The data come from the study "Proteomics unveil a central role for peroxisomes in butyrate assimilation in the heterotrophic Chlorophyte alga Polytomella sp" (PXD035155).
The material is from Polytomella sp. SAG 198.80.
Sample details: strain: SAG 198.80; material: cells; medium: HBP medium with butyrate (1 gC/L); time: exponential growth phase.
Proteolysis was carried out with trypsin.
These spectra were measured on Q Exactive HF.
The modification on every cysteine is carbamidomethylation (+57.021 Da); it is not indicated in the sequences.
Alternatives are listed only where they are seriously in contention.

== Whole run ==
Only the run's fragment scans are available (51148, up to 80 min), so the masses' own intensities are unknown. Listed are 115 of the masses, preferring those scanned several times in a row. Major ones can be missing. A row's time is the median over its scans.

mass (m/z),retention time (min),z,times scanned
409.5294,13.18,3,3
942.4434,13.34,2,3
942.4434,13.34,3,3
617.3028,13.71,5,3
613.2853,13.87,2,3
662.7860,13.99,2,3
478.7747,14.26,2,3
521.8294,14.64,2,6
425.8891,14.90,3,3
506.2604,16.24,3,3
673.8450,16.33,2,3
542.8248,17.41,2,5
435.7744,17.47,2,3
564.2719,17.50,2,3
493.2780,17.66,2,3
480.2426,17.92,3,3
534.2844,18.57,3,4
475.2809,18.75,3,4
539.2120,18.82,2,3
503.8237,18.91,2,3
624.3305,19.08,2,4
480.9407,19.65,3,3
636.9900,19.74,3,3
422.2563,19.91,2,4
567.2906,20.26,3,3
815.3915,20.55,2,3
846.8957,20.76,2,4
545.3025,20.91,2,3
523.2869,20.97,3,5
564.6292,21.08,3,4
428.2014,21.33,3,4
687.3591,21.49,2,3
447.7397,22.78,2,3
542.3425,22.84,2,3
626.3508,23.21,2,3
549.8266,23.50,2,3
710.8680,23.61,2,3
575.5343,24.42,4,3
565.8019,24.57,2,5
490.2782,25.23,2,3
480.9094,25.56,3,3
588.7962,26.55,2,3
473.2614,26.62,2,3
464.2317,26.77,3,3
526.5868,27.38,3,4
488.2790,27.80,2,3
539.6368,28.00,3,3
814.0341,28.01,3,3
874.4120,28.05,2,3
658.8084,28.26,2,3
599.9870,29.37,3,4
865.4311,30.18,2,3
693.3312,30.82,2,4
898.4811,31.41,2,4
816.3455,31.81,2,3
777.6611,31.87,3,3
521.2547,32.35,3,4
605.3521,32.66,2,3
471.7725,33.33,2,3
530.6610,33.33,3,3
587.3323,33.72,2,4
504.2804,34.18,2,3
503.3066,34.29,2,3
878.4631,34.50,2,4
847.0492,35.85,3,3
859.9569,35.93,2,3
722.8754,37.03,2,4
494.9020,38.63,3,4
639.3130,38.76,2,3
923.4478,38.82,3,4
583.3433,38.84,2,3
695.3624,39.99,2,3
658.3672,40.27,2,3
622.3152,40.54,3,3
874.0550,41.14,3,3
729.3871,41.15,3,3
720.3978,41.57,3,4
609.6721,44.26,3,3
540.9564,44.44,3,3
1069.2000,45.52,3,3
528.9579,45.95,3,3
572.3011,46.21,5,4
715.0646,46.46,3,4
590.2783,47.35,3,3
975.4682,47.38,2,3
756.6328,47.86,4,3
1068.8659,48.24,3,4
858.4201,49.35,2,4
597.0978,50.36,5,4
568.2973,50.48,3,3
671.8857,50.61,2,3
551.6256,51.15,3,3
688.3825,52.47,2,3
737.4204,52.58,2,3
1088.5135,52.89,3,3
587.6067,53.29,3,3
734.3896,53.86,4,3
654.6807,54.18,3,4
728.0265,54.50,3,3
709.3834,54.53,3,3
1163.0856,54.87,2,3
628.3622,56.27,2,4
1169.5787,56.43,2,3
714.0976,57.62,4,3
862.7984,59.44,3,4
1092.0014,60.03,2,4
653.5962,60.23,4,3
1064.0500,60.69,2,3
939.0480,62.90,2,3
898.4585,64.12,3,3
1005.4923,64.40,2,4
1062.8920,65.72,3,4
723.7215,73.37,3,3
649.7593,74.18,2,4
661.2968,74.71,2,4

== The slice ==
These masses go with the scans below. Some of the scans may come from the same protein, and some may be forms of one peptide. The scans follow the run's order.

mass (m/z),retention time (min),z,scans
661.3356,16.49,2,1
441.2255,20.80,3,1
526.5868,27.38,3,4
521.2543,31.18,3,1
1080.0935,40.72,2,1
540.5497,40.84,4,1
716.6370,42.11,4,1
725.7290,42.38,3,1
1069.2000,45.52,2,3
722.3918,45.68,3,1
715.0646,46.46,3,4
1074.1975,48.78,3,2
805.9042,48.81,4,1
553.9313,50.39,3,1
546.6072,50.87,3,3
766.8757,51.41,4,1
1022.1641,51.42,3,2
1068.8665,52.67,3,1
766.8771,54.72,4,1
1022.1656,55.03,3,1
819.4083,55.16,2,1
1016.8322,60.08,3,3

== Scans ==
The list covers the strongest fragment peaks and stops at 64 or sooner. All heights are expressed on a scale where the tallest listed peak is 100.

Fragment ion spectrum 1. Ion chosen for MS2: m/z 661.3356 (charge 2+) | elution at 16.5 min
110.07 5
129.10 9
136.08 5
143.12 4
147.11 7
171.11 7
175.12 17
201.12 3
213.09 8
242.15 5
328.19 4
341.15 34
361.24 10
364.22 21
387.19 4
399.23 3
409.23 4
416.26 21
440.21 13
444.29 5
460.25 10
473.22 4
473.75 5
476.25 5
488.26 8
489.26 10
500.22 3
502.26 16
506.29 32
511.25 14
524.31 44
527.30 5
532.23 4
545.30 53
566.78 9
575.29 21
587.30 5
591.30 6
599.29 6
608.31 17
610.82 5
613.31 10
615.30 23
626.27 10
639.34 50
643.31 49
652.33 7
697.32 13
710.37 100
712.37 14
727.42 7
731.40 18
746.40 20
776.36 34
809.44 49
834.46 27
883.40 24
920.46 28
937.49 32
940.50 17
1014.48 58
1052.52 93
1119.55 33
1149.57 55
Fragment ions: y1 +K = 147.11 | y3 +TL = 361.24 | y4 +Y = 524.31 | y5 +D = 639.34 | y6 +A = 710.37 | y7 +V = 809.44 | y8 +Q = 937.49 | y9 +D = 1052.52 | y10 +P = 1149.57 | y10++ = 575.29 | y1-H2O = 129.10 | y8-NH3 = 920.46 | y8-H2O++ = 460.25 | y10-NH3++ = 566.78 | a3 = 242.15 | p-H2O++ = 652.33 | internal VA-CO = 143.12 | internal VA = 171.11 | internal PD = 213.09 | internal PDQ = 341.15 | internal PDQV = 440.21 | internal PDQVAD = 626.27 | Imm-Y = 136.08
Candidates:
1) ATPDQVADYTLK 99%
From: Fructose-bisphosphate aldolase (PPAR00522_LOCUS4779, A0A7S0USX9, Polytomella parva)

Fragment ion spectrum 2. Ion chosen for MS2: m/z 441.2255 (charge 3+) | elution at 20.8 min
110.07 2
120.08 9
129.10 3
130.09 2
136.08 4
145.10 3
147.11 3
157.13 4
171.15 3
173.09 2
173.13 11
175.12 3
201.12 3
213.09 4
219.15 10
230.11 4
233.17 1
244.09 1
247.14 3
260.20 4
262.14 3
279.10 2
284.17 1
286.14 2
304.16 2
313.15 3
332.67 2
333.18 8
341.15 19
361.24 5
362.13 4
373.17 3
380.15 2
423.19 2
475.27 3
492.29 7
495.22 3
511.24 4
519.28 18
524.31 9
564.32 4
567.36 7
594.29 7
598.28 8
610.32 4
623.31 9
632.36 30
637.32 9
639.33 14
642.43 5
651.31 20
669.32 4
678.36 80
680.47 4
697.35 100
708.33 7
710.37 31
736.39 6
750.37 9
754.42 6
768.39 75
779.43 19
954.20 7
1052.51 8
Same neutral mass as scan 1, at another charge, but 4 min later. The peaks in common include scan 1's y1, y3, y4, y5, y6 and y9.
Fragment ions: y1 +K = 147.11 | y2 +L = 260.20 | y3 +T = 361.24 | y4 +Y = 524.31 | y5 +D = 639.33 | y6 +A = 710.37 | y9 +DQV = 1052.51 | b2 +AT = 173.09 | y1-H2O = 129.10 | y1-NH3 = 130.09 | b5-H2O = 495.22 | b6-H2O = 594.29 | a2 = 145.10 | Imm-Y = 136.08
Candidates:
1) ATPDQVADYTLK 90%
From: Fructose-bisphosphate aldolase (PPAR00522_LOCUS4779, A0A7S0USX9, Polytomella parva)

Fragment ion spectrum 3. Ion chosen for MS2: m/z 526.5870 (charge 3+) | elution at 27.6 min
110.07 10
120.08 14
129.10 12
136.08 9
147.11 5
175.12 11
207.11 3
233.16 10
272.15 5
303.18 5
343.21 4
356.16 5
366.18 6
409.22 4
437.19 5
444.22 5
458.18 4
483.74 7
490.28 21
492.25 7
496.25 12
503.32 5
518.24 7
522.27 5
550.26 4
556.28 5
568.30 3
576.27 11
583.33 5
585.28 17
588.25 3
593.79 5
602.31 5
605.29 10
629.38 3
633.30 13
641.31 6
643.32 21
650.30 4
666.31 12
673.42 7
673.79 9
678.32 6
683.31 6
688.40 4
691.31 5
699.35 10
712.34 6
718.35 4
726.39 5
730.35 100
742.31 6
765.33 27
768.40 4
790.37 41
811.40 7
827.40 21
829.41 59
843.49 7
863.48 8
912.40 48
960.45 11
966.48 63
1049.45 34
Fragment ions: y1 +R = 175.12 | y3 +YA = 409.22 | y4 +S = 496.25 | y5 +F = 643.32 | y6 +S = 730.35 | y7 +V = 829.41 | y8 +H = 966.48 | y8++ = 483.74 | y10++ +PW[Oxidation] = 633.30 | y6-H2O = 712.34 | y7-H2O = 811.40 | b10-H2O++ = 576.27 | internal PW[Oxidation]H = 437.19 | Imm-H = 110.07 | Imm-F = 120.08 | Imm-Y = 136.08
Candidates:
1) TPNPW[Oxidation]HVSFSYAR 70%
2) something else 30%
From: Fructose-bisphosphate aldolase (PPAR00522_LOCUS4779, A0A7S0USX9, Polytomella parva), if the peptide is right

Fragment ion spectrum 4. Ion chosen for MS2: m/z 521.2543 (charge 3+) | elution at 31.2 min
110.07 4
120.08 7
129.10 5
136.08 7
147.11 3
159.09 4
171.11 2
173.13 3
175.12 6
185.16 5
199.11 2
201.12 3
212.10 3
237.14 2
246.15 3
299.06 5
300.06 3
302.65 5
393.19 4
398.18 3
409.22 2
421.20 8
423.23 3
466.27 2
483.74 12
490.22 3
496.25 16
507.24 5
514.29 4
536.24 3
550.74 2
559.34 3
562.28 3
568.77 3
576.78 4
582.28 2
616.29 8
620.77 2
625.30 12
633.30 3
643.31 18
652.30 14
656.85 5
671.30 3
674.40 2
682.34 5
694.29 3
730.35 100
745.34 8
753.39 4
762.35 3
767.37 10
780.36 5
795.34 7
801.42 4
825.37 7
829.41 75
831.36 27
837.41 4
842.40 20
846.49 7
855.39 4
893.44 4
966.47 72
Fragment ions: y1 +R = 175.12 | y2 +A = 246.15 | y3 +Y = 409.22 | y4 +S = 496.25 | y5 +F = 643.31 | y6 +S = 730.35 | y7 +V = 829.41 | y8 +H = 966.47 | y8++ = 483.74 | y9++ +W = 576.78 | y10++ +P = 625.30 | b2 +TP = 199.11 | y10-H2O++ = 616.29 | a2 = 171.11 | internal PN = 212.10 | internal HV = 237.14 | internal NPW = 398.18 | internal PWH = 421.20 | Imm-H = 110.07 | Imm-F = 120.08 | Imm-Y = 136.08 | Imm-W = 159.09
Candidates:
1) TPNPWHVSFSYAR 99%
From: Fructose-bisphosphate aldolase (PPAR00522_LOCUS4779, A0A7S0USX9, Polytomella parva)

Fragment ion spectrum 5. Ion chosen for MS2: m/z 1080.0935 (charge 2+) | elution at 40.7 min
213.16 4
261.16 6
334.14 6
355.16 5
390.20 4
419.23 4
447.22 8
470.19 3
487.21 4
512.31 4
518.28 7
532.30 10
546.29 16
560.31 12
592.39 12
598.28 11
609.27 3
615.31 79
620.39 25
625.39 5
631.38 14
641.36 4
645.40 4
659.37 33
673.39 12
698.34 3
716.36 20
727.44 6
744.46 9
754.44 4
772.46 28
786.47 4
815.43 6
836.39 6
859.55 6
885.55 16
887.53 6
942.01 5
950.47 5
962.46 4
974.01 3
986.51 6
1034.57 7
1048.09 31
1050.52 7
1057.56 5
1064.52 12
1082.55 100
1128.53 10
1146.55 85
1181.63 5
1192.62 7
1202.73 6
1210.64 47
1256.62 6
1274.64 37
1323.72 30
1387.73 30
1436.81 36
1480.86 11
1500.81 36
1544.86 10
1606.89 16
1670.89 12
Fragment ions: y2 +NK = 261.16 | y3 +E = 390.20 | y6 +PGA = 615.31 | y7 +T = 716.36 | y8 +V = 815.43 | y9 +M[Oxidation] = 962.46 | y11 +PS = 1146.55 | y12 +K = 1274.64 | y13 +L = 1387.73 | y14 +L = 1500.81 | y18++ = 974.01 | b2 +VL = 213.16 | b5 +FEG = 546.29 | b6 +I = 659.37 | b7 +L = 772.46 | b8 +L = 885.55 | y6-NH3 = 598.28 | y7-H2O = 698.34 | y11-CH4SO = 1082.55 | y11-H2O = 1128.53 | y12-CH4SO = 1210.64 | y12-H2O = 1256.62 | y13-CH4SO = 1323.72 | y14-CH4SO = 1436.81 | y18-CH4SO++ = 942.01 | b6-H2O = 641.36 | a6 = 631.38 | a7 = 744.46 | p-CH4SO++ = 1048.09 | internal FEG = 334.14 | internal PGAE = 355.16 | internal LFEG = 447.22
Candidates:
1) VLFEGILLKPSM[Oxidation]VTPGAENK 99%
From: Fructose-bisphosphate aldolase (PPAR00522_LOCUS4779, A0A7S0USX9, Polytomella parva)

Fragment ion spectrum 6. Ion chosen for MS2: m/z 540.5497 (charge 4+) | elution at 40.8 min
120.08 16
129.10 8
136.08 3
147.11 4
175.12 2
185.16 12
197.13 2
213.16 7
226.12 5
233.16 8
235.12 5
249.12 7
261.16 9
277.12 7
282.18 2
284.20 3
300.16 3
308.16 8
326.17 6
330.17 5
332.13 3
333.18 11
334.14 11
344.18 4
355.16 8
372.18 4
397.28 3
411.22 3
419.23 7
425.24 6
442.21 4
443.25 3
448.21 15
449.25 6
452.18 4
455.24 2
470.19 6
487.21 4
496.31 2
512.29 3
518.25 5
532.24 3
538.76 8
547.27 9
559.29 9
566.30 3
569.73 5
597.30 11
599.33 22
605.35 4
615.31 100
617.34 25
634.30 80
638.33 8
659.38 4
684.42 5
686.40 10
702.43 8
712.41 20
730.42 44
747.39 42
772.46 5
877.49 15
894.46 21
Same neutral mass as scan 5, at another charge and at about the same time. Shared peaks include that scan's b2, b6, b7, y2 and y6.
Fragment ions: y1 +K = 147.11 | y2 +N = 261.16 | y5 +GAE = 518.25 | y6 +P = 615.31 | y6++ = 308.16 | b2 +VL = 213.16 | b6 = 659.38 | b7 +L = 772.46 | y1-H2O = 129.10 | y3-H2O = 372.18 | y6-H2O = 597.30 | a2 = 185.16 | internal PGA = 226.12 | internal GIL = 284.20 | internal EGI = 300.16 | internal PSM[Oxidation] = 332.13 | internal FEG = 334.14 | internal PGAE = 355.16 | internal GILL = 397.28 | internal PSM[Oxidation]VT = 532.24 | Imm-F = 120.08
Candidates:
1) VLFEGILLKPSM[Oxidation]VTPGAENK 90%
From: Fructose-bisphosphate aldolase (PPAR00522_LOCUS4779, A0A7S0USX9, Polytomella parva)

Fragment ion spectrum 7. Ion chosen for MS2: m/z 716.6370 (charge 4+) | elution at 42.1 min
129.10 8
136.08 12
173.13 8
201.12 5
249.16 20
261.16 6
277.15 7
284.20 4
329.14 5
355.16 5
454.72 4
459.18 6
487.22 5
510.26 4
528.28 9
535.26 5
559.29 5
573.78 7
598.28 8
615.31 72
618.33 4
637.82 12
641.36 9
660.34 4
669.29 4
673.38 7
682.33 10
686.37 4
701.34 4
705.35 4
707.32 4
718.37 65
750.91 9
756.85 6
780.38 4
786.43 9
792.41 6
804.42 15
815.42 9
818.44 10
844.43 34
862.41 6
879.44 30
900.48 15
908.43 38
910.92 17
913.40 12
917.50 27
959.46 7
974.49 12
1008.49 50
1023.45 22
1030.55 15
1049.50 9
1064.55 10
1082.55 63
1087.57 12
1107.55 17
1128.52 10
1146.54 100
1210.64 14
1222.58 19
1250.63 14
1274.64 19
Relative to scan 5, this peptide measures about 704.35 Da heavier. The peaks in common include scan 5's y2, y6, y8, y11 and y12. Shifted by that mass: that scan's b2 to 917.50 (b8 here), b5 to 1250.63 (b11 here).
Fragment ions: y2 +NK = 261.16 | y6 = 615.31 | y8 +VT = 815.42 | y10 +SM[Oxidation] = 1049.50 | y11 +P = 1146.54 | y11++ = 573.78 | y12 +K = 1274.64 | y12++ = 637.82 | y14++ +LL = 750.91 | y17++ +EGI = 900.48 | y19++ +LF = 1030.55 | b2 +YL = 277.15 | b6 = 705.35 | b7 +V = 804.42 | b8 +L = 917.50 | b11 +FEG = 1250.63 | y1-H2O = 129.10 | y6-NH3 = 598.28 | y11-CH4SO = 1082.55 | y11-H2O = 1128.52 | y12-CH4SO = 1210.64 | b14-H2O++ = 786.43 | a2 = 249.16 | internal GIL = 284.20 | internal PGAE = 355.16 | Imm-Y = 136.08
Candidates:
1) YLADNKVLFEGILLKPSM[Oxidation]VTPGAENK 99%
From: Fructose-bisphosphate aldolase (PPAR00522_LOCUS4779, A0A7S0USX9, Polytomella parva)
Likely also present: SLEPFYDKFDPEFVNM[Oxidation]R, 3+, precursor 717.33. Ions: b2 = 201.12 | y4 = 535.26 | y5 = 682.33 | y7 = 908.43 | y8 = 1023.45

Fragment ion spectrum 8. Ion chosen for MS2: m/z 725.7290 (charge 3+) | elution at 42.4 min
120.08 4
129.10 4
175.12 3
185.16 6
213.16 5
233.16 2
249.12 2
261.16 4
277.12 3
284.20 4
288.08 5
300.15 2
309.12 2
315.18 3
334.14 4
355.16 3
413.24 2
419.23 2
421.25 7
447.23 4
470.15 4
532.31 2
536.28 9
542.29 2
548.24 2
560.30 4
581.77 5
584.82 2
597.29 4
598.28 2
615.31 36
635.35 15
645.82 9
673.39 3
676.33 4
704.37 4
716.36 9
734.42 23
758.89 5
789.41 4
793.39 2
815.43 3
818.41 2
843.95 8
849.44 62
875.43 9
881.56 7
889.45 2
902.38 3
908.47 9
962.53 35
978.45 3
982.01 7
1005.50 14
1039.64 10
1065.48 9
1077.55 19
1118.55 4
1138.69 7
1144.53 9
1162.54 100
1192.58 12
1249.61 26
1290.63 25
Against scan 5, the neutral mass is about 15.99 Da heavier. The peaks in common include that scan's b2, y2, y6, y7 and y8. Moved by the same mass, divided by the ion's charge: scan 5's y9 to 978.45, y11 to 1162.54, y12 to 1290.63, y18++ to 982.01.
Fragment ions: y2 +NK = 261.16 | y6 = 615.31 | y7 +T = 716.36 | y8 +V = 815.43 | y9 +M[Dioxidation] = 978.45 | y10 +S = 1065.48 | y11 +P = 1162.54 | y11++ = 581.77 | y12 +K = 1290.63 | y12++ = 645.82 | y16++ = 843.95 | y17++ +E = 908.47 | y18++ +F = 982.01 | b2 +VL = 213.16 | y1-H2O = 129.10 | y6-H2O = 597.29 | y6-NH3 = 598.28 | y11-H2O = 1144.53 | a2 = 185.16 | internal FE-CO = 249.12 | internal FE = 277.12 | internal GIL = 284.20 | internal EGI = 300.15 | internal FEG = 334.14 | internal PGAE = 355.16 | internal EGIL = 413.24 | internal LFEG = 447.23 | internal PSM[Dioxidation]VT = 548.24 | Imm-F = 120.08
Candidates:
1) VLFEGILLKPSM[Dioxidation]VTPGAENK 90%
From: Fructose-bisphosphate aldolase (PPAR00522_LOCUS4779, A0A7S0USX9, Polytomella parva)

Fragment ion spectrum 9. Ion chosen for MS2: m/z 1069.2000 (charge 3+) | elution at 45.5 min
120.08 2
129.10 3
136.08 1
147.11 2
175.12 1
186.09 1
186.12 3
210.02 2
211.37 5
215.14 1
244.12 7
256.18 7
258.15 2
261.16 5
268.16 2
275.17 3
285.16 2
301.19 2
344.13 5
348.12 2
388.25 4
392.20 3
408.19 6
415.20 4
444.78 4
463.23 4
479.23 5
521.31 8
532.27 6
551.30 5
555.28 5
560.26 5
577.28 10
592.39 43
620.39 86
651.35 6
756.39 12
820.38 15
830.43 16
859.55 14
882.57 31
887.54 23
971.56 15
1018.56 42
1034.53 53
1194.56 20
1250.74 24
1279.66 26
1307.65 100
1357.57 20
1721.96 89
Fragment ions: y1 +K = 147.11 | y2 +N = 261.16 | y3 +M = 392.20 | y4 +S = 479.23 | y9 = 1034.53 | b2 +RV = 256.18 | b5 +PPA = 521.31 | b6 +V = 620.39 | b9 +PGI = 887.54 | y1-H2O = 129.10 | b2-NH3++ = 120.08 | a6 = 592.39 | a9 = 859.55 | internal LSG = 258.15 | internal PAV = 268.16 | internal M[Oxidation]EA = 348.12
Candidates:
1) RVPPAVPGIMFLSGGQSEM[Oxidation]EATLNLNSMNK selected as M+1 45%
2) RVPPAVPGIM[Oxidation]FLSGGQSEMEATLNLNSMNK selected as M+1 45%
The site of the modification is ambiguous.
From: Fructose-bisphosphate aldolase (PPAR00522_LOCUS4779, A0A7S0USX9, Polytomella parva)

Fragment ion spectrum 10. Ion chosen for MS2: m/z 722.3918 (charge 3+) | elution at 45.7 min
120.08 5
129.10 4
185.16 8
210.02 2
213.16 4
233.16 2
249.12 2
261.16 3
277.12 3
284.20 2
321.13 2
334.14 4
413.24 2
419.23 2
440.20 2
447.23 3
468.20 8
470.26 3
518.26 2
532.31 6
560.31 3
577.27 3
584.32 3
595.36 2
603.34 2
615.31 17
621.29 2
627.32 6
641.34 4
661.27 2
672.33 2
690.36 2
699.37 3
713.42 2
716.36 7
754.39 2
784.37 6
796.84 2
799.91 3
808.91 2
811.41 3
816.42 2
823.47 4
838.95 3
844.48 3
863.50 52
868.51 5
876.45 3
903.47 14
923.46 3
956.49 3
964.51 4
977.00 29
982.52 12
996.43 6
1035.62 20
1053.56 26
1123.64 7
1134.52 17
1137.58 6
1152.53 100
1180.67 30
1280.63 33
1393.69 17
Fragment ions: -
Candidates: no peptide assigned

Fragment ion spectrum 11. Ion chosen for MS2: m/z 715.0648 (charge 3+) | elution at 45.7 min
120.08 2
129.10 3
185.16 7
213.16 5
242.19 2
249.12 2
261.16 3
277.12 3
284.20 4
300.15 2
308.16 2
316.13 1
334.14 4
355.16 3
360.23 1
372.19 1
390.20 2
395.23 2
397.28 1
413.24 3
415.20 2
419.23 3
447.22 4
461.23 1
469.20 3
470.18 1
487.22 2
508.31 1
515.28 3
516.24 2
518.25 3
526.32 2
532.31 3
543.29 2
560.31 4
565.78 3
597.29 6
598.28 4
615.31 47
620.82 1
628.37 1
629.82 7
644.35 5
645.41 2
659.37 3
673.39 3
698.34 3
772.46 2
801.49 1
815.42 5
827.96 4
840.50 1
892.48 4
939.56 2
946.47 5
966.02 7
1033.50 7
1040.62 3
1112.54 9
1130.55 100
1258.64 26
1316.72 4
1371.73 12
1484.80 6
Against scan 6, the neutral mass is about 16.00 Da lighter. Shared peaks include scan 6's b2, b6, b7, y2, y5, y6 and y6++.
Fragment ions: y2 +NK = 261.16 | y3 +E = 390.20 | y4 +A = 461.23 | y5 +G = 518.25 | y6 +P = 615.31 | y6++ = 308.16 | y8 +VT = 815.42 | y9 +M = 946.47 | y10 +S = 1033.50 | y11 +P = 1130.55 | y11++ = 565.78 | y12 +K = 1258.64 | y12++ = 629.82 | y13 +L = 1371.73 | y14 +L = 1484.80 | y16++ +GI = 827.96 | y17++ +E = 892.48 | y18++ +F = 966.02 | y18+++ = 644.35 | b2 +VL = 213.16 | b3 +F = 360.23 | b6 +EGI = 659.37 | b7 +L = 772.46 | y1-H2O = 129.10 | y3-H2O = 372.19 | y6-NH3 = 598.28 | y7-H2O = 698.34 | y11-H2O = 1112.54 | y12-H2O++ = 620.82 | a2 = 185.16 | internal LK = 242.19 | internal FE-CO = 249.12 | internal FE = 277.12 | internal GIL = 284.20 | internal EGI = 300.15 | internal PSM = 316.13 | internal FEG = 334.14 | internal PGAE = 355.16 | internal GILL = 397.28 | internal EGIL = 413.24 | internal PSMV = 415.20 | internal LFEG = 447.22 | internal PGAEN = 469.20 | Imm-F = 120.08
Candidates:
1) VLFEGILLKPSMVTPGAENK 99%
From: Fructose-bisphosphate aldolase (PPAR00522_LOCUS4779, A0A7S0USX9, Polytomella parva)

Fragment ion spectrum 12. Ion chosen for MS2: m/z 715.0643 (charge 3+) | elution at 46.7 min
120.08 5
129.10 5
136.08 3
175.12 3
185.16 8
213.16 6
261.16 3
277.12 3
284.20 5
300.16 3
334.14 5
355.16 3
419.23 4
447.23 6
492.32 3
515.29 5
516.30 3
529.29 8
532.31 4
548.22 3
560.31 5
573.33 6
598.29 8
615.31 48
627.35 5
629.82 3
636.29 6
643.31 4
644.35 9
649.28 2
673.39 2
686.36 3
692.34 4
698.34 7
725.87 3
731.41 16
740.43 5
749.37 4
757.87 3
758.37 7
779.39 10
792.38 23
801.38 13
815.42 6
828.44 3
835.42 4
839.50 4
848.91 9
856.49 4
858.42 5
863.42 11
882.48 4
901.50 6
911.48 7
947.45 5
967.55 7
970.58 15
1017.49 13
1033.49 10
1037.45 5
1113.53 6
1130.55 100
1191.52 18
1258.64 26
The same precursor as scan 11. The peaks in common include scan 11's b2, y2, y6, y8, y10, y11, y12 and y12++.
Fragment ions: y2 +NK = 261.16 | y6 = 615.31 | y8 +VT = 815.42 | y10 +SM = 1033.49 | y11 +P = 1130.55 | y12 +K = 1258.64 | y12++ = 629.82 | y13++ +L = 686.36 | b2 +VL = 213.16 | y1-H2O = 129.10 | y6-NH3 = 598.29 | y7-H2O = 698.34 | y11-NH3 = 1113.53 | a2 = 185.16 | internal FE = 277.12 | internal GIL = 284.20 | internal EGI = 300.16 | internal FEG = 334.14 | internal PGAE = 355.16 | Imm-F = 120.08
Candidates:
1) VLFEGILLKPSMVTPGAENK 90%
From: Fructose-bisphosphate aldolase (PPAR00522_LOCUS4779, A0A7S0USX9, Polytomella parva)

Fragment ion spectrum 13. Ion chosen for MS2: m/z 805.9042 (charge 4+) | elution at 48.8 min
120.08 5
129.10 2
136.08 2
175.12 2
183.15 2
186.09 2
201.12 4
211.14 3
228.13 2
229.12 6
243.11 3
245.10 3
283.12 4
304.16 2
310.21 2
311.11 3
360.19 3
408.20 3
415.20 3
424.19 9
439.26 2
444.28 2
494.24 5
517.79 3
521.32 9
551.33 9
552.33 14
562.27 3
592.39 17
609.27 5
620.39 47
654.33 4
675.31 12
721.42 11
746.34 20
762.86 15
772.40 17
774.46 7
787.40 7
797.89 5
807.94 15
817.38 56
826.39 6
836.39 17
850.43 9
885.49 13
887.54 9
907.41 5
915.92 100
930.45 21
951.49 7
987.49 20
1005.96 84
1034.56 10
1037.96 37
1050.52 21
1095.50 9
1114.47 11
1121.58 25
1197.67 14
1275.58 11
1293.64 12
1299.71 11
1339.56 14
Fragment ions: y3 +M[Oxidation]NK = 408.20 | y5 +NS = 609.27 | y7 +NL = 836.39 | y9 +TL = 1050.52 | b5 = 521.32 | b6 +V = 620.39 | b8 +PG = 774.46 | b9 +I = 887.54 | b9++ = 444.28 | b10++ +M[Oxidation] = 517.79 | y1-H2O = 129.10 | b2-NH3++ = 120.08 | a6 = 592.39
Candidates:
1) RVPPAVPGIM[Oxidation]FLSGGQSEMEATLNLNSM[Oxidation]NK 85%
2) RVPPAVPGIMFLSGGQSEM[Oxidation]EATLNLNSM[Oxidation]NK 5%
The site of the modification is ambiguous.
From: Fructose-bisphosphate aldolase (PPAR00522_LOCUS4779, A0A7S0USX9, Polytomella parva)

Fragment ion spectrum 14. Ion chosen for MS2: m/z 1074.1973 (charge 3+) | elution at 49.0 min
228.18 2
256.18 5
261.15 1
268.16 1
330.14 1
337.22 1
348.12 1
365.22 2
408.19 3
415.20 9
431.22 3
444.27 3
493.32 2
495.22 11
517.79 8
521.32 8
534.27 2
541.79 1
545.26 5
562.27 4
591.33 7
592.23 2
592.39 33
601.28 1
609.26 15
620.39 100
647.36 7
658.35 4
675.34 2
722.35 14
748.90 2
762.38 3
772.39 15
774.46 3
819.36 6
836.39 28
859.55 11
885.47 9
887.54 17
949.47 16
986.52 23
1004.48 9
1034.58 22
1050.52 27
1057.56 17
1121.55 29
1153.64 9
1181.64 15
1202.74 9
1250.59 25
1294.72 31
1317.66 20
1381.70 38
The same neutral mass as scan 13, in a different charge state and at about the same time. Shared peaks include that scan's b8, b9, b9++, b10++, y3, y5, y7 and y9.
Fragment ions: y2 +NK = 261.15 | y3 +M[Oxidation] = 408.19 | y4 +S = 495.22 | y5 +N = 609.26 | y6 +L = 722.35 | y7 +N = 836.39 | y8 +L = 949.47 | y9 +T = 1050.52 | y10 +A = 1121.55 | y11 +E = 1250.59 | b2 +RV = 256.18 | b5 +PPA = 521.32 | b6 +V = 620.39 | b8 +PG = 774.46 | b9 +I = 887.54 | b9++ = 444.27 | b10 +M[Oxidation] = 1034.58 | b10++ = 517.79 | b11 +F = 1181.64 | b11++ = 591.33 | b12 +L = 1294.72 | y4-CH4SO = 431.22 | y6-CH4SO = 658.35 | y7-CH4SO = 772.39 | y7-NH3 = 819.36 | y8-CH4SO = 885.47 | y9-CH4SO = 986.52 | y10-CH4SO = 1057.56 | a2 = 228.18 | a5 = 493.32 | a6 = 592.39 | a9 = 859.55 | internal PAV = 268.16 | internal SGGQ = 330.14 | internal SEM = 348.12 | internal VPPA = 365.22 | internal PGIM[Oxidation] = 415.20 | internal PGIM[Oxidation]F = 562.27
Candidates:
1) RVPPAVPGIM[Oxidation]FLSGGQSEMEATLNLNSM[Oxidation]NK 99%
From: Fructose-bisphosphate aldolase (PPAR00522_LOCUS4779, A0A7S0USX9, Polytomella parva)

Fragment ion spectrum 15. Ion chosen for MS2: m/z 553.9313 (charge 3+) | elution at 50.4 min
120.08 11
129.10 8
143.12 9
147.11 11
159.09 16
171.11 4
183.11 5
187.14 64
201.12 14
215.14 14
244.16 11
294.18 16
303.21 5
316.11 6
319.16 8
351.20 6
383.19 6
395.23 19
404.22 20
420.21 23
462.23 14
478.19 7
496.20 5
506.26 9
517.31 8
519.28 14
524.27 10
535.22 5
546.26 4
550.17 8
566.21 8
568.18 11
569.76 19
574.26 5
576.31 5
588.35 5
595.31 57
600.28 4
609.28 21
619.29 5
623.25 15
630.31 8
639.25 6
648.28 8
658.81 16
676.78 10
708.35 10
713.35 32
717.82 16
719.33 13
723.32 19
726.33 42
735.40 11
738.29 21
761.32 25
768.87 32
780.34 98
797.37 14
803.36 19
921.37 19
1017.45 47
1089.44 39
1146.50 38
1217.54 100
Fragment ions: y1 +K = 147.11 | y2 +F = 294.18 | y3 +T = 395.23 | y4 +E = 524.27 | y5 +A = 595.31 | y8 +D[Cation:Na]VW = 1017.45 | y9 +E = 1146.50 | y10 +A = 1217.54 | y10++ = 609.28 | y11++ +V = 658.81 | y12++ +E = 723.32 | b2 +TL = 215.14 | b7 = 780.34 | y1-H2O = 129.10 | y4-H2O = 506.26 | y10-H2O++ = 600.28 | a2 = 187.14 | internal VA-CO = 143.12 | internal VA = 171.11 | Imm-F = 120.08 | Imm-W = 159.09
Candidates:
1) TLEVAEDVWAETFK plus a sodium ion in place of a proton (+21.982 Da), site not determined 90%
From: Fructose-bisphosphate aldolase (PPAR00522_LOCUS4779, A0A7S0USX9, Polytomella parva)

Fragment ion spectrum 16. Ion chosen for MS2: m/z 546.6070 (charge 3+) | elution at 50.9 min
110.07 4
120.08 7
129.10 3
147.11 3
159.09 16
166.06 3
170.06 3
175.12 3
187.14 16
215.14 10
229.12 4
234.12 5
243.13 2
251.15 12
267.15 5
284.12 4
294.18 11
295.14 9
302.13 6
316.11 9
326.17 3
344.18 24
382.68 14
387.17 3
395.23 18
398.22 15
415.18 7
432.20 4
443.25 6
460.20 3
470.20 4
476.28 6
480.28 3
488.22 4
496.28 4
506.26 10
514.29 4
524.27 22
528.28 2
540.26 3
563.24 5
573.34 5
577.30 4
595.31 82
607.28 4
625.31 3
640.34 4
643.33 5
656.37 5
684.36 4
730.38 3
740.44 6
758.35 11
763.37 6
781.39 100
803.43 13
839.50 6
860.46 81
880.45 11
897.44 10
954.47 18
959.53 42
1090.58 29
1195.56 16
Against scan 15, this peptide measures about 21.97 Da lighter. Recurring here: that scan's b2, y1, y2, y3, y4 and y5. Shifted by that mass: that scan's b7 to 758.35, y10 to 1195.56.
Fragment ions: y1 +K = 147.11 | y2 +F = 294.18 | y3 +T = 395.23 | y4 +E = 524.27 | y5 +A = 595.31 | y6 +W = 781.39 | y7 +V = 880.45 | y10 +AED = 1195.56 | b2 +TL = 215.14 | b3 +E = 344.18 | b4 +V = 443.25 | b5 +A = 514.29 | b6 +E = 643.33 | b7 +D = 758.35 | y1-H2O = 129.10 | y4-H2O = 506.26 | y5-H2O = 577.30 | y6-NH3++ = 382.68 | b3-H2O = 326.17 | b5-H2O = 496.28 | a2 = 187.14 | internal EV = 229.12 | internal LE = 243.13 | internal AET-H2O = 284.12 | internal AET = 302.13 | internal AED = 316.11 | internal VAED = 415.18 | Imm-F = 120.08 | Imm-W = 159.09
Candidates:
1) TLEVAEDVWAETFK 99%
From: Fructose-bisphosphate aldolase (PPAR00522_LOCUS4779, A0A7S0USX9, Polytomella parva)

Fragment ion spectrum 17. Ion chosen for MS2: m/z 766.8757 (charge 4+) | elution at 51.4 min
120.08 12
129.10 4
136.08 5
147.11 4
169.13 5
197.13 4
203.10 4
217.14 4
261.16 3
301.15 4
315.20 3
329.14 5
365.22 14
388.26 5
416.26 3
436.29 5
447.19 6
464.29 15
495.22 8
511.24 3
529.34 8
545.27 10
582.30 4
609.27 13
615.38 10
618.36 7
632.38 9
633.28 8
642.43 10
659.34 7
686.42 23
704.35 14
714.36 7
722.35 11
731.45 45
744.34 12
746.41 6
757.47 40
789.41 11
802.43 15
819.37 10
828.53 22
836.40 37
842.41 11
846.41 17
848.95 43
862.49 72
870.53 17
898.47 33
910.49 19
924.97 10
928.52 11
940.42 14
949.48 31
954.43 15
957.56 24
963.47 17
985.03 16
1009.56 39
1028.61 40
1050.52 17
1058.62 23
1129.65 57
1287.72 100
Relative to scan 14, this peptide measures about 156.10 Da lighter. The peaks in common include that scan's y2, y4, y5, y6, y7, y8 and y9. Moved by the same mass: scan 14's b5 to 365.22 (b4 here), b6 to 464.29 (b5 here), b8 to 618.36 (b7 here), b9 to 731.45 (b8 here).
Fragment ions: y1 +K = 147.11 | y2 +N = 261.16 | y4 +SM[Oxidation] = 495.22 | y5 +N = 609.27 | y6 +L = 722.35 | y7 +N = 836.40 | y8 +L = 949.48 | y9 +T = 1050.52 | b2 +VP = 197.13 | b4 +PA = 365.22 | b5 +V = 464.29 | b7 +PG = 618.36 | b8 +I = 731.45 | b9 +M = 862.49 | b10 +F = 1009.56 | y1-H2O = 129.10 | y5-CH4SO = 545.27 | y6-H2O = 704.35 | y7-NH3 = 819.37 | a2 = 169.13 | Imm-F = 120.08
Candidates:
1) VPPAVPGIMFLSGGQSEM[Oxidation]EATLNLNSM[Oxidation]NK 99%
From: Fructose-bisphosphate aldolase (PPAR00522_LOCUS4779, A0A7S0USX9, Polytomella parva)

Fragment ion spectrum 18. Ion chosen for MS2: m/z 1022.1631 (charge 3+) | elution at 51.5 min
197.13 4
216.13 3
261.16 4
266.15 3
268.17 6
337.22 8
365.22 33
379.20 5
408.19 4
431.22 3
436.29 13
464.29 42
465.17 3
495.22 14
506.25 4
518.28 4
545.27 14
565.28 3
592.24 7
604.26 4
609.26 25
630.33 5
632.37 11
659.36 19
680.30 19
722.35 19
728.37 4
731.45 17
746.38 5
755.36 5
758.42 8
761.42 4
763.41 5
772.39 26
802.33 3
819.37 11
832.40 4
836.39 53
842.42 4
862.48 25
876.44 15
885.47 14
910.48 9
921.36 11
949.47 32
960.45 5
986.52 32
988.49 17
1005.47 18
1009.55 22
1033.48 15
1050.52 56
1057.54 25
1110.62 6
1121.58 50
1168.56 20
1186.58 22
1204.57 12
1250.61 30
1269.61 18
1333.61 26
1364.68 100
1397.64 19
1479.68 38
Same neutral mass as scan 17, in a different charge state and at about the same time. The peaks in common include that scan's b10, y2, y4, y5, y6, y7, y8 and y9.
Fragment ions: y2 +NK = 261.16 | y3 +M[Oxidation] = 408.19 | y4 +S = 495.22 | y5 +N = 609.26 | y6 +L = 722.35 | y7 +N = 836.39 | y8 +L = 949.47 | y9 +T = 1050.52 | y11 +EA = 1250.61 | y12 +M[Oxidation] = 1397.64 | b2 +VP = 197.13 | b4 +PA = 365.22 | b5 +V = 464.29 | b8 +PGI = 731.45 | b9 +M = 862.48 | b10 +F = 1009.55 | y4-CH4SO = 431.22 | y5-CH4SO = 545.27 | y5-NH3 = 592.24 | y7-CH4SO = 772.39 | y7-NH3 = 819.37 | y8-CH4SO = 885.47 | y9-CH4SO = 986.52 | a4 = 337.22 | a5 = 436.29 | internal PPA = 266.15 | internal PAV = 268.17 | internal PGIMFL = 659.36
Candidates:
1) VPPAVPGIMFLSGGQSEM[Oxidation]EATLNLNSM[Oxidation]NK 99%
From: Fructose-bisphosphate aldolase (PPAR00522_LOCUS4779, A0A7S0USX9, Polytomella parva)
Likely also present: SKYWDPVYEDAMDLIAK, 2+, precursor 1022.49. Ions: b2 = 216.13 | b3 = 379.20 | b5 = 680.30 | y7 = 761.42 | y10 = 1168.56 | y12 = 1364.68

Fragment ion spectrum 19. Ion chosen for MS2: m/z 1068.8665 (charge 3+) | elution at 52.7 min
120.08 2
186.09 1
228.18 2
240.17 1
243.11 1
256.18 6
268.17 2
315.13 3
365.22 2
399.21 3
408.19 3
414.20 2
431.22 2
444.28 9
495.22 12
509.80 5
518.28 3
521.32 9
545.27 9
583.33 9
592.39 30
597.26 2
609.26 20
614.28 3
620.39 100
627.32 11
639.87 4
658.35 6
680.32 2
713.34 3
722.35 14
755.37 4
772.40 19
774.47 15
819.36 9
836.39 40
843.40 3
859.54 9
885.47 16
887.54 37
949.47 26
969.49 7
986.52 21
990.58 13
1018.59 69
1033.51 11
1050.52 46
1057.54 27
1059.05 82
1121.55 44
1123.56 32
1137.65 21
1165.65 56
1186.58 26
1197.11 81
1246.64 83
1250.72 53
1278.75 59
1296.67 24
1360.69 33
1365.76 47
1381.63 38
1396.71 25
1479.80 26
Against scan 14, the neutral mass is about 15.99 Da lighter. Recurring here: scan 14's y3, y4, y5, y6, y7, y8, y9 and y10. Shifted by that mass, divided by the ion's charge: scan 14's b10 to 1018.59, b10++ to 509.80, b11 to 1165.65, b11++ to 583.33, b12 to 1278.75.
Fragment ions: y3 +M[Oxidation]NK = 408.19 | y4 +S = 495.22 | y5 +N = 609.26 | y6 +L = 722.35 | y7 +N = 836.39 | y8 +L = 949.47 | y9 +T = 1050.52 | y10 +A = 1121.55 | y12 +ME = 1381.63 | b2 +RV = 256.18 | b5 +PPA = 521.32 | b6 +V = 620.39 | b8 +PG = 774.47 | b9 +I = 887.54 | b9++ = 444.28 | b10 +M = 1018.59 | b10++ = 509.80 | b11 +F = 1165.65 | b11++ = 583.33 | b12 +L = 1278.75 | b12++ = 639.87 | b13 +S = 1365.76 | b15 +GG = 1479.80 | y4-CH4SO = 431.22 | y5-CH4SO = 545.27 | y6-CH4SO = 658.35 | y7-CH4SO = 772.40 | y7-NH3 = 819.36 | y8-CH4SO = 885.47 | y9-NH3 = 1033.51 | b2-NH3++ = 120.08 | b19-NH3++ = 969.49 | a2 = 228.18 | a6 = 592.39 | a9 = 859.54 | a10 = 990.58 | a11 = 1137.65 | internal GQ = 186.09 | internal GGQ = 243.11 | internal PAV = 268.17 | internal VPPA = 365.22 | internal PGIM = 399.21
Candidates:
1) RVPPAVPGIMFLSGGQSEMEATLNLNSM[Oxidation]NK 99%
From: Fructose-bisphosphate aldolase (PPAR00522_LOCUS4779, A0A7S0USX9, Polytomella parva)

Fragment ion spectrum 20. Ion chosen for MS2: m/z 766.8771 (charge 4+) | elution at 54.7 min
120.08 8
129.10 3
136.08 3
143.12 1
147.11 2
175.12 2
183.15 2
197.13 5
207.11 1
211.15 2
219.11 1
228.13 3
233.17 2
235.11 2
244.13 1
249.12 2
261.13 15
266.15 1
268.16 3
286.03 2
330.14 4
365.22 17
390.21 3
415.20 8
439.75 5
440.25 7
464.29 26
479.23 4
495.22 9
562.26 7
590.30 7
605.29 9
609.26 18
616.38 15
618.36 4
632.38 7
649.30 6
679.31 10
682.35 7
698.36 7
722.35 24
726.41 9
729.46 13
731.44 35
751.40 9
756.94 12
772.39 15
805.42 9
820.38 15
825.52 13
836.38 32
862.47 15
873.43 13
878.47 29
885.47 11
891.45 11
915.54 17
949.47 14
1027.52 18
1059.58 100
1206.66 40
Fragment ions: y1 +K = 147.11 | y4 +SM[Oxidation]N = 495.22 | y5 +N = 609.26 | y6 +L = 722.35 | y7 +N = 836.38 | y8 +L = 949.47 | b2 +VP = 197.13 | b4 +PA = 365.22 | b5 +V = 464.29 | b7 +PG = 618.36 | b8 +I = 731.44 | b9 +M = 862.47 | y1-H2O = 129.10 | y2-NH3 = 244.13 | y7-CH4SO = 772.39 | y8-CH4SO = 885.47 | internal PPA = 266.15 | internal PAV = 268.16 | internal SGGQ = 330.14 | internal MFLS = 479.23 | Imm-F = 120.08
Candidates:
1) VPPAVPGIMFLSGGQSEM[Oxidation]EATLNLNSM[Oxidation]NK 45%
2) VPPAVPGIM[Oxidation]FLSGGQSEMEATLNLNSM[Oxidation]NK 45%
The site of the modification is ambiguous.
From: Fructose-bisphosphate aldolase (PPAR00522_LOCUS4779, A0A7S0USX9, Polytomella parva)

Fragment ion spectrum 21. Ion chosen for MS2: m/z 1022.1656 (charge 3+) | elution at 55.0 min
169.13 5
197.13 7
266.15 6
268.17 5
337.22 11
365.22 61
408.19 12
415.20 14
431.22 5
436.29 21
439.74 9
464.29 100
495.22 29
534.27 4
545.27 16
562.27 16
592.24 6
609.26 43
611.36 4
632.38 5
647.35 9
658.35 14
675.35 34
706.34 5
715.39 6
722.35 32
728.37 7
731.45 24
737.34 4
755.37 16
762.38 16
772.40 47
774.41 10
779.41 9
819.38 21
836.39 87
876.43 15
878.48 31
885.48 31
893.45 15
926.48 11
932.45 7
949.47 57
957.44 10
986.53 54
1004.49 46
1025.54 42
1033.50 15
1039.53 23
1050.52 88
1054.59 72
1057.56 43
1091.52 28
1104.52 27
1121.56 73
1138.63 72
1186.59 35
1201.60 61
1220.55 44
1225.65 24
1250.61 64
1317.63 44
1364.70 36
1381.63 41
Same neutral mass as scan 17, in a different charge state, but 4 min later. A modification may sit on another residue here, which would move the fragments between the two sites. Recurring here: that scan's b5, b8, y4, y5, y6, y7, y8 and y9.
Fragment ions: y3 +M[Oxidation]NK = 408.19 | y4 +S = 495.22 | y5 +N = 609.26 | y6 +L = 722.35 | y7 +N = 836.39 | y8 +L = 949.47 | y9 +T = 1050.52 | y10 +A = 1121.56 | y11 +E = 1250.61 | y12 +M = 1381.63 | b2 +VP = 197.13 | b4 +PA = 365.22 | b5 +V = 464.29 | b8 +PGI = 731.45 | b9 +M[Oxidation] = 878.48 | b10 +F = 1025.54 | b11 +L = 1138.63 | b12 +S = 1225.65 | y4-CH4SO = 431.22 | y5-CH4SO = 545.27 | y5-NH3 = 592.24 | y6-CH4SO = 658.35 | y7-CH4SO = 772.40 | y7-NH3 = 819.38 | y8-CH4SO = 885.48 | y8-NH3 = 932.45 | y9-CH4SO = 986.53 | y9-NH3 = 1033.50 | y10-CH4SO = 1057.56 | y10-NH3 = 1104.52 | a2 = 169.13 | a4 = 337.22 | a5 = 436.29 | internal PPA = 266.15 | internal PAV = 268.17 | internal PGIM[Oxidation] = 415.20 | internal PGIM[Oxidation]F = 562.27 | internal PGIM[Oxidation]FL = 675.35
Candidates:
1) VPPAVPGIM[Oxidation]FLSGGQSEMEATLNLNSM[Oxidation]NK 99%
From: Fructose-bisphosphate aldolase (PPAR00522_LOCUS4779, A0A7S0USX9, Polytomella parva)

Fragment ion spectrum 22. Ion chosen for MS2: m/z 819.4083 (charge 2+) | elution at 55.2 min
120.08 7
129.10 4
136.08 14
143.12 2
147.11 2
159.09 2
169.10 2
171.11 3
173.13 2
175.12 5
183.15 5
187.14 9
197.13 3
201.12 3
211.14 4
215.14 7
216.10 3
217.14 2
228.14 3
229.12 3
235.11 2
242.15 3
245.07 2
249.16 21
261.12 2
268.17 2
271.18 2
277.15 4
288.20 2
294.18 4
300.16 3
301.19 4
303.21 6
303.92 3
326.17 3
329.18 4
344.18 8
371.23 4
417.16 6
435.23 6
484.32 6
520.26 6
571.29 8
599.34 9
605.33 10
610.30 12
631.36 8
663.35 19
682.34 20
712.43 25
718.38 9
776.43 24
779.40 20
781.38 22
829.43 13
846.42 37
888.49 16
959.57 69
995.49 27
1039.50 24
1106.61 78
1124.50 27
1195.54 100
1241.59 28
The same neutral mass as scan 16, at another charge, but 4 min later. The peaks in common include that scan's b2, b3, y1, y2, y6 and y10.
Fragment ions: y1 +K = 147.11 | y2 +F = 294.18 | y6 = 781.38 | y8 +DV = 995.49 | y10 +AE = 1195.54 | b2 +TL = 215.14 | b3 +E = 344.18 | y1-H2O = 129.10 | y2-NH3 = 277.15 | b2-H2O = 197.13 | b3-H2O = 326.17 | a2 = 187.14 | Imm-F = 120.08 | Imm-W = 159.09
Candidates:
1) TLEVAEDVWAETFK 99%
From: Fructose-bisphosphate aldolase (PPAR00522_LOCUS4779, A0A7S0USX9, Polytomella parva)

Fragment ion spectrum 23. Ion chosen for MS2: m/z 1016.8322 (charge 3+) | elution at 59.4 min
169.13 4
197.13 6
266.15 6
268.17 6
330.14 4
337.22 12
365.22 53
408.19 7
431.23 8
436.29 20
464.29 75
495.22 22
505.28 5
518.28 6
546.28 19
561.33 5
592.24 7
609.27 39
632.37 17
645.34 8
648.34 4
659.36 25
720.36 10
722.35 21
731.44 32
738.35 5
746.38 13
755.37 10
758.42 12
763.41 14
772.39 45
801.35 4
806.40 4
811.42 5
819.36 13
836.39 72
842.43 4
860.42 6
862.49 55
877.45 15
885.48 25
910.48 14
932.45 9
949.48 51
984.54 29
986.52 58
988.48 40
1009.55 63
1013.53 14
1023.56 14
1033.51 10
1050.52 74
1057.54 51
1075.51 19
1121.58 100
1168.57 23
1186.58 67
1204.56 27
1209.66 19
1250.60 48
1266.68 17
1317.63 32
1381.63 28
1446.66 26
Compared with scan 18, this peptide measures about 15.99 Da lighter. Recurring here: scan 18's y3, y4, y5, y6, y7, y8, y9 and y11. Moved by the same mass: that scan's y12 to 1381.63.
Fragment ions: y3 +M[Oxidation]NK = 408.19 | y4 +S = 495.22 | y5 +N = 609.27 | y6 +L = 722.35 | y7 +N = 836.39 | y8 +L = 949.48 | y9 +T = 1050.52 | y11 +EA = 1250.60 | y12 +M = 1381.63 | b2 +VP = 197.13 | b4 +PA = 365.22 | b5 +V = 464.29 | b8 +PGI = 731.44 | b9 +M = 862.49 | b10 +F = 1009.55 | b12 +LS = 1209.66 | b13 +G = 1266.68 | y4-CH4SO = 431.23 | y5-NH3 = 592.24 | y7-CH4SO = 772.39 | y7-NH3 = 819.36 | y8-CH4SO = 885.48 | y8-NH3 = 932.45 | y9-CH4SO = 986.52 | y9-NH3 = 1033.51 | a2 = 169.13 | a4 = 337.22 | a5 = 436.29 | internal PPA = 266.15 | internal PAV = 268.17 | internal SGGQ = 330.14 | internal PGIMF = 546.28 | internal PGIMFL = 659.36
Candidates:
1) VPPAVPGIMFLSGGQSEMEATLNLNSM[Oxidation]NK 99%
From: Fructose-bisphosphate aldolase (PPAR00522_LOCUS4779, A0A7S0USX9, Polytomella parva)

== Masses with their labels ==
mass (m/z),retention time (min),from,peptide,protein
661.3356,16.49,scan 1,ATPDQVADYTLK,Fructose-bisphosphate aldolase (A0A7S0USX9)
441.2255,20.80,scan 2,ATPDQVADYTLK,Fructose-bisphosphate aldolase (A0A7S0USX9)
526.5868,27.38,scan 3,TPNPW[Oxidation]HVSFSYAR (uncertain),"Fructose-bisphosphate aldolase (A0A7S0USX9), if the peptide is right"
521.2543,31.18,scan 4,TPNPWHVSFSYAR,Fructose-bisphosphate aldolase (A0A7S0USX9)
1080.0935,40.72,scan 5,VLFEGILLKPSM[Oxidation]VTPGAENK,Fructose-bisphosphate aldolase (A0A7S0USX9)
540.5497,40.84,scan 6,VLFEGILLKPSM[Oxidation]VTPGAENK,Fructose-bisphosphate aldolase (A0A7S0USX9)
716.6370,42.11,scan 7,YLADNKVLFEGILLKPSM[Oxidation]VTPGAENK,Fructose-bisphosphate aldolase (A0A7S0USX9)
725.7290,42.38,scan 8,VLFEGILLKPSM[Dioxidation]VTPGAENK,Fructose-bisphosphate aldolase (A0A7S0USX9)
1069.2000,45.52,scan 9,RVPPAVPGIMFLSGGQSEM[Oxidation]EATLNLNSMNK selected as M+1 (site uncertain),Fructose-bisphosphate aldolase (A0A7S0USX9)
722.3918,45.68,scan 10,unknown,-
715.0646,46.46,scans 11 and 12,VLFEGILLKPSMVTPGAENK,Fructose-bisphosphate aldolase (A0A7S0USX9)
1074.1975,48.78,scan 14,RVPPAVPGIM[Oxidation]FLSGGQSEMEATLNLNSM[Oxidation]NK,Fructose-bisphosphate aldolase (A0A7S0USX9)
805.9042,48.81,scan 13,RVPPAVPGIM[Oxidation]FLSGGQSEMEATLNLNSM[Oxidation]NK (site uncertain),Fructose-bisphosphate aldolase (A0A7S0USX9)
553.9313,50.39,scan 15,TLEVAEDVWAETFK with a sodium ion in place of a proton (+21.982 Da); the site is not settled,Fructose-bisphosphate aldolase (A0A7S0USX9)
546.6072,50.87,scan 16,TLEVAEDVWAETFK,Fructose-bisphosphate aldolase (A0A7S0USX9)
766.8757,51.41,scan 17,VPPAVPGIMFLSGGQSEM[Oxidation]EATLNLNSM[Oxidation]NK,Fructose-bisphosphate aldolase (A0A7S0USX9)
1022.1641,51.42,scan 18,VPPAVPGIMFLSGGQSEM[Oxidation]EATLNLNSM[Oxidation]NK,Fructose-bisphosphate aldolase (A0A7S0USX9)
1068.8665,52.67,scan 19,RVPPAVPGIMFLSGGQSEMEATLNLNSM[Oxidation]NK,Fructose-bisphosphate aldolase (A0A7S0USX9)
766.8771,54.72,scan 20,VPPAVPGIMFLSGGQSEM[Oxidation]EATLNLNSM[Oxidation]NK (site uncertain),Fructose-bisphosphate aldolase (A0A7S0USX9)
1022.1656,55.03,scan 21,VPPAVPGIM[Oxidation]FLSGGQSEMEATLNLNSM[Oxidation]NK,Fructose-bisphosphate aldolase (A0A7S0USX9)
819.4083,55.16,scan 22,TLEVAEDVWAETFK,Fructose-bisphosphate aldolase (A0A7S0USX9)
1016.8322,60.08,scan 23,VPPAVPGIMFLSGGQSEMEATLNLNSM[Oxidation]NK,Fructose-bisphosphate aldolase (A0A7S0USX9)

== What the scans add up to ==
- Scans 1, 2, 4, 5, 6, 7, 8, 9, 11, 12, 13, 14, 15, 16, 17, 18, 19, 20, 21, 22 and 23: 7 peptides of Fructose-bisphosphate aldolase (PPAR00522_LOCUS4779, A0A7S0USX9, Polytomella parva). These scans cover residues 61-100, 103-114 and 119-161 of its 220 residues. Scan 3 may belong here too.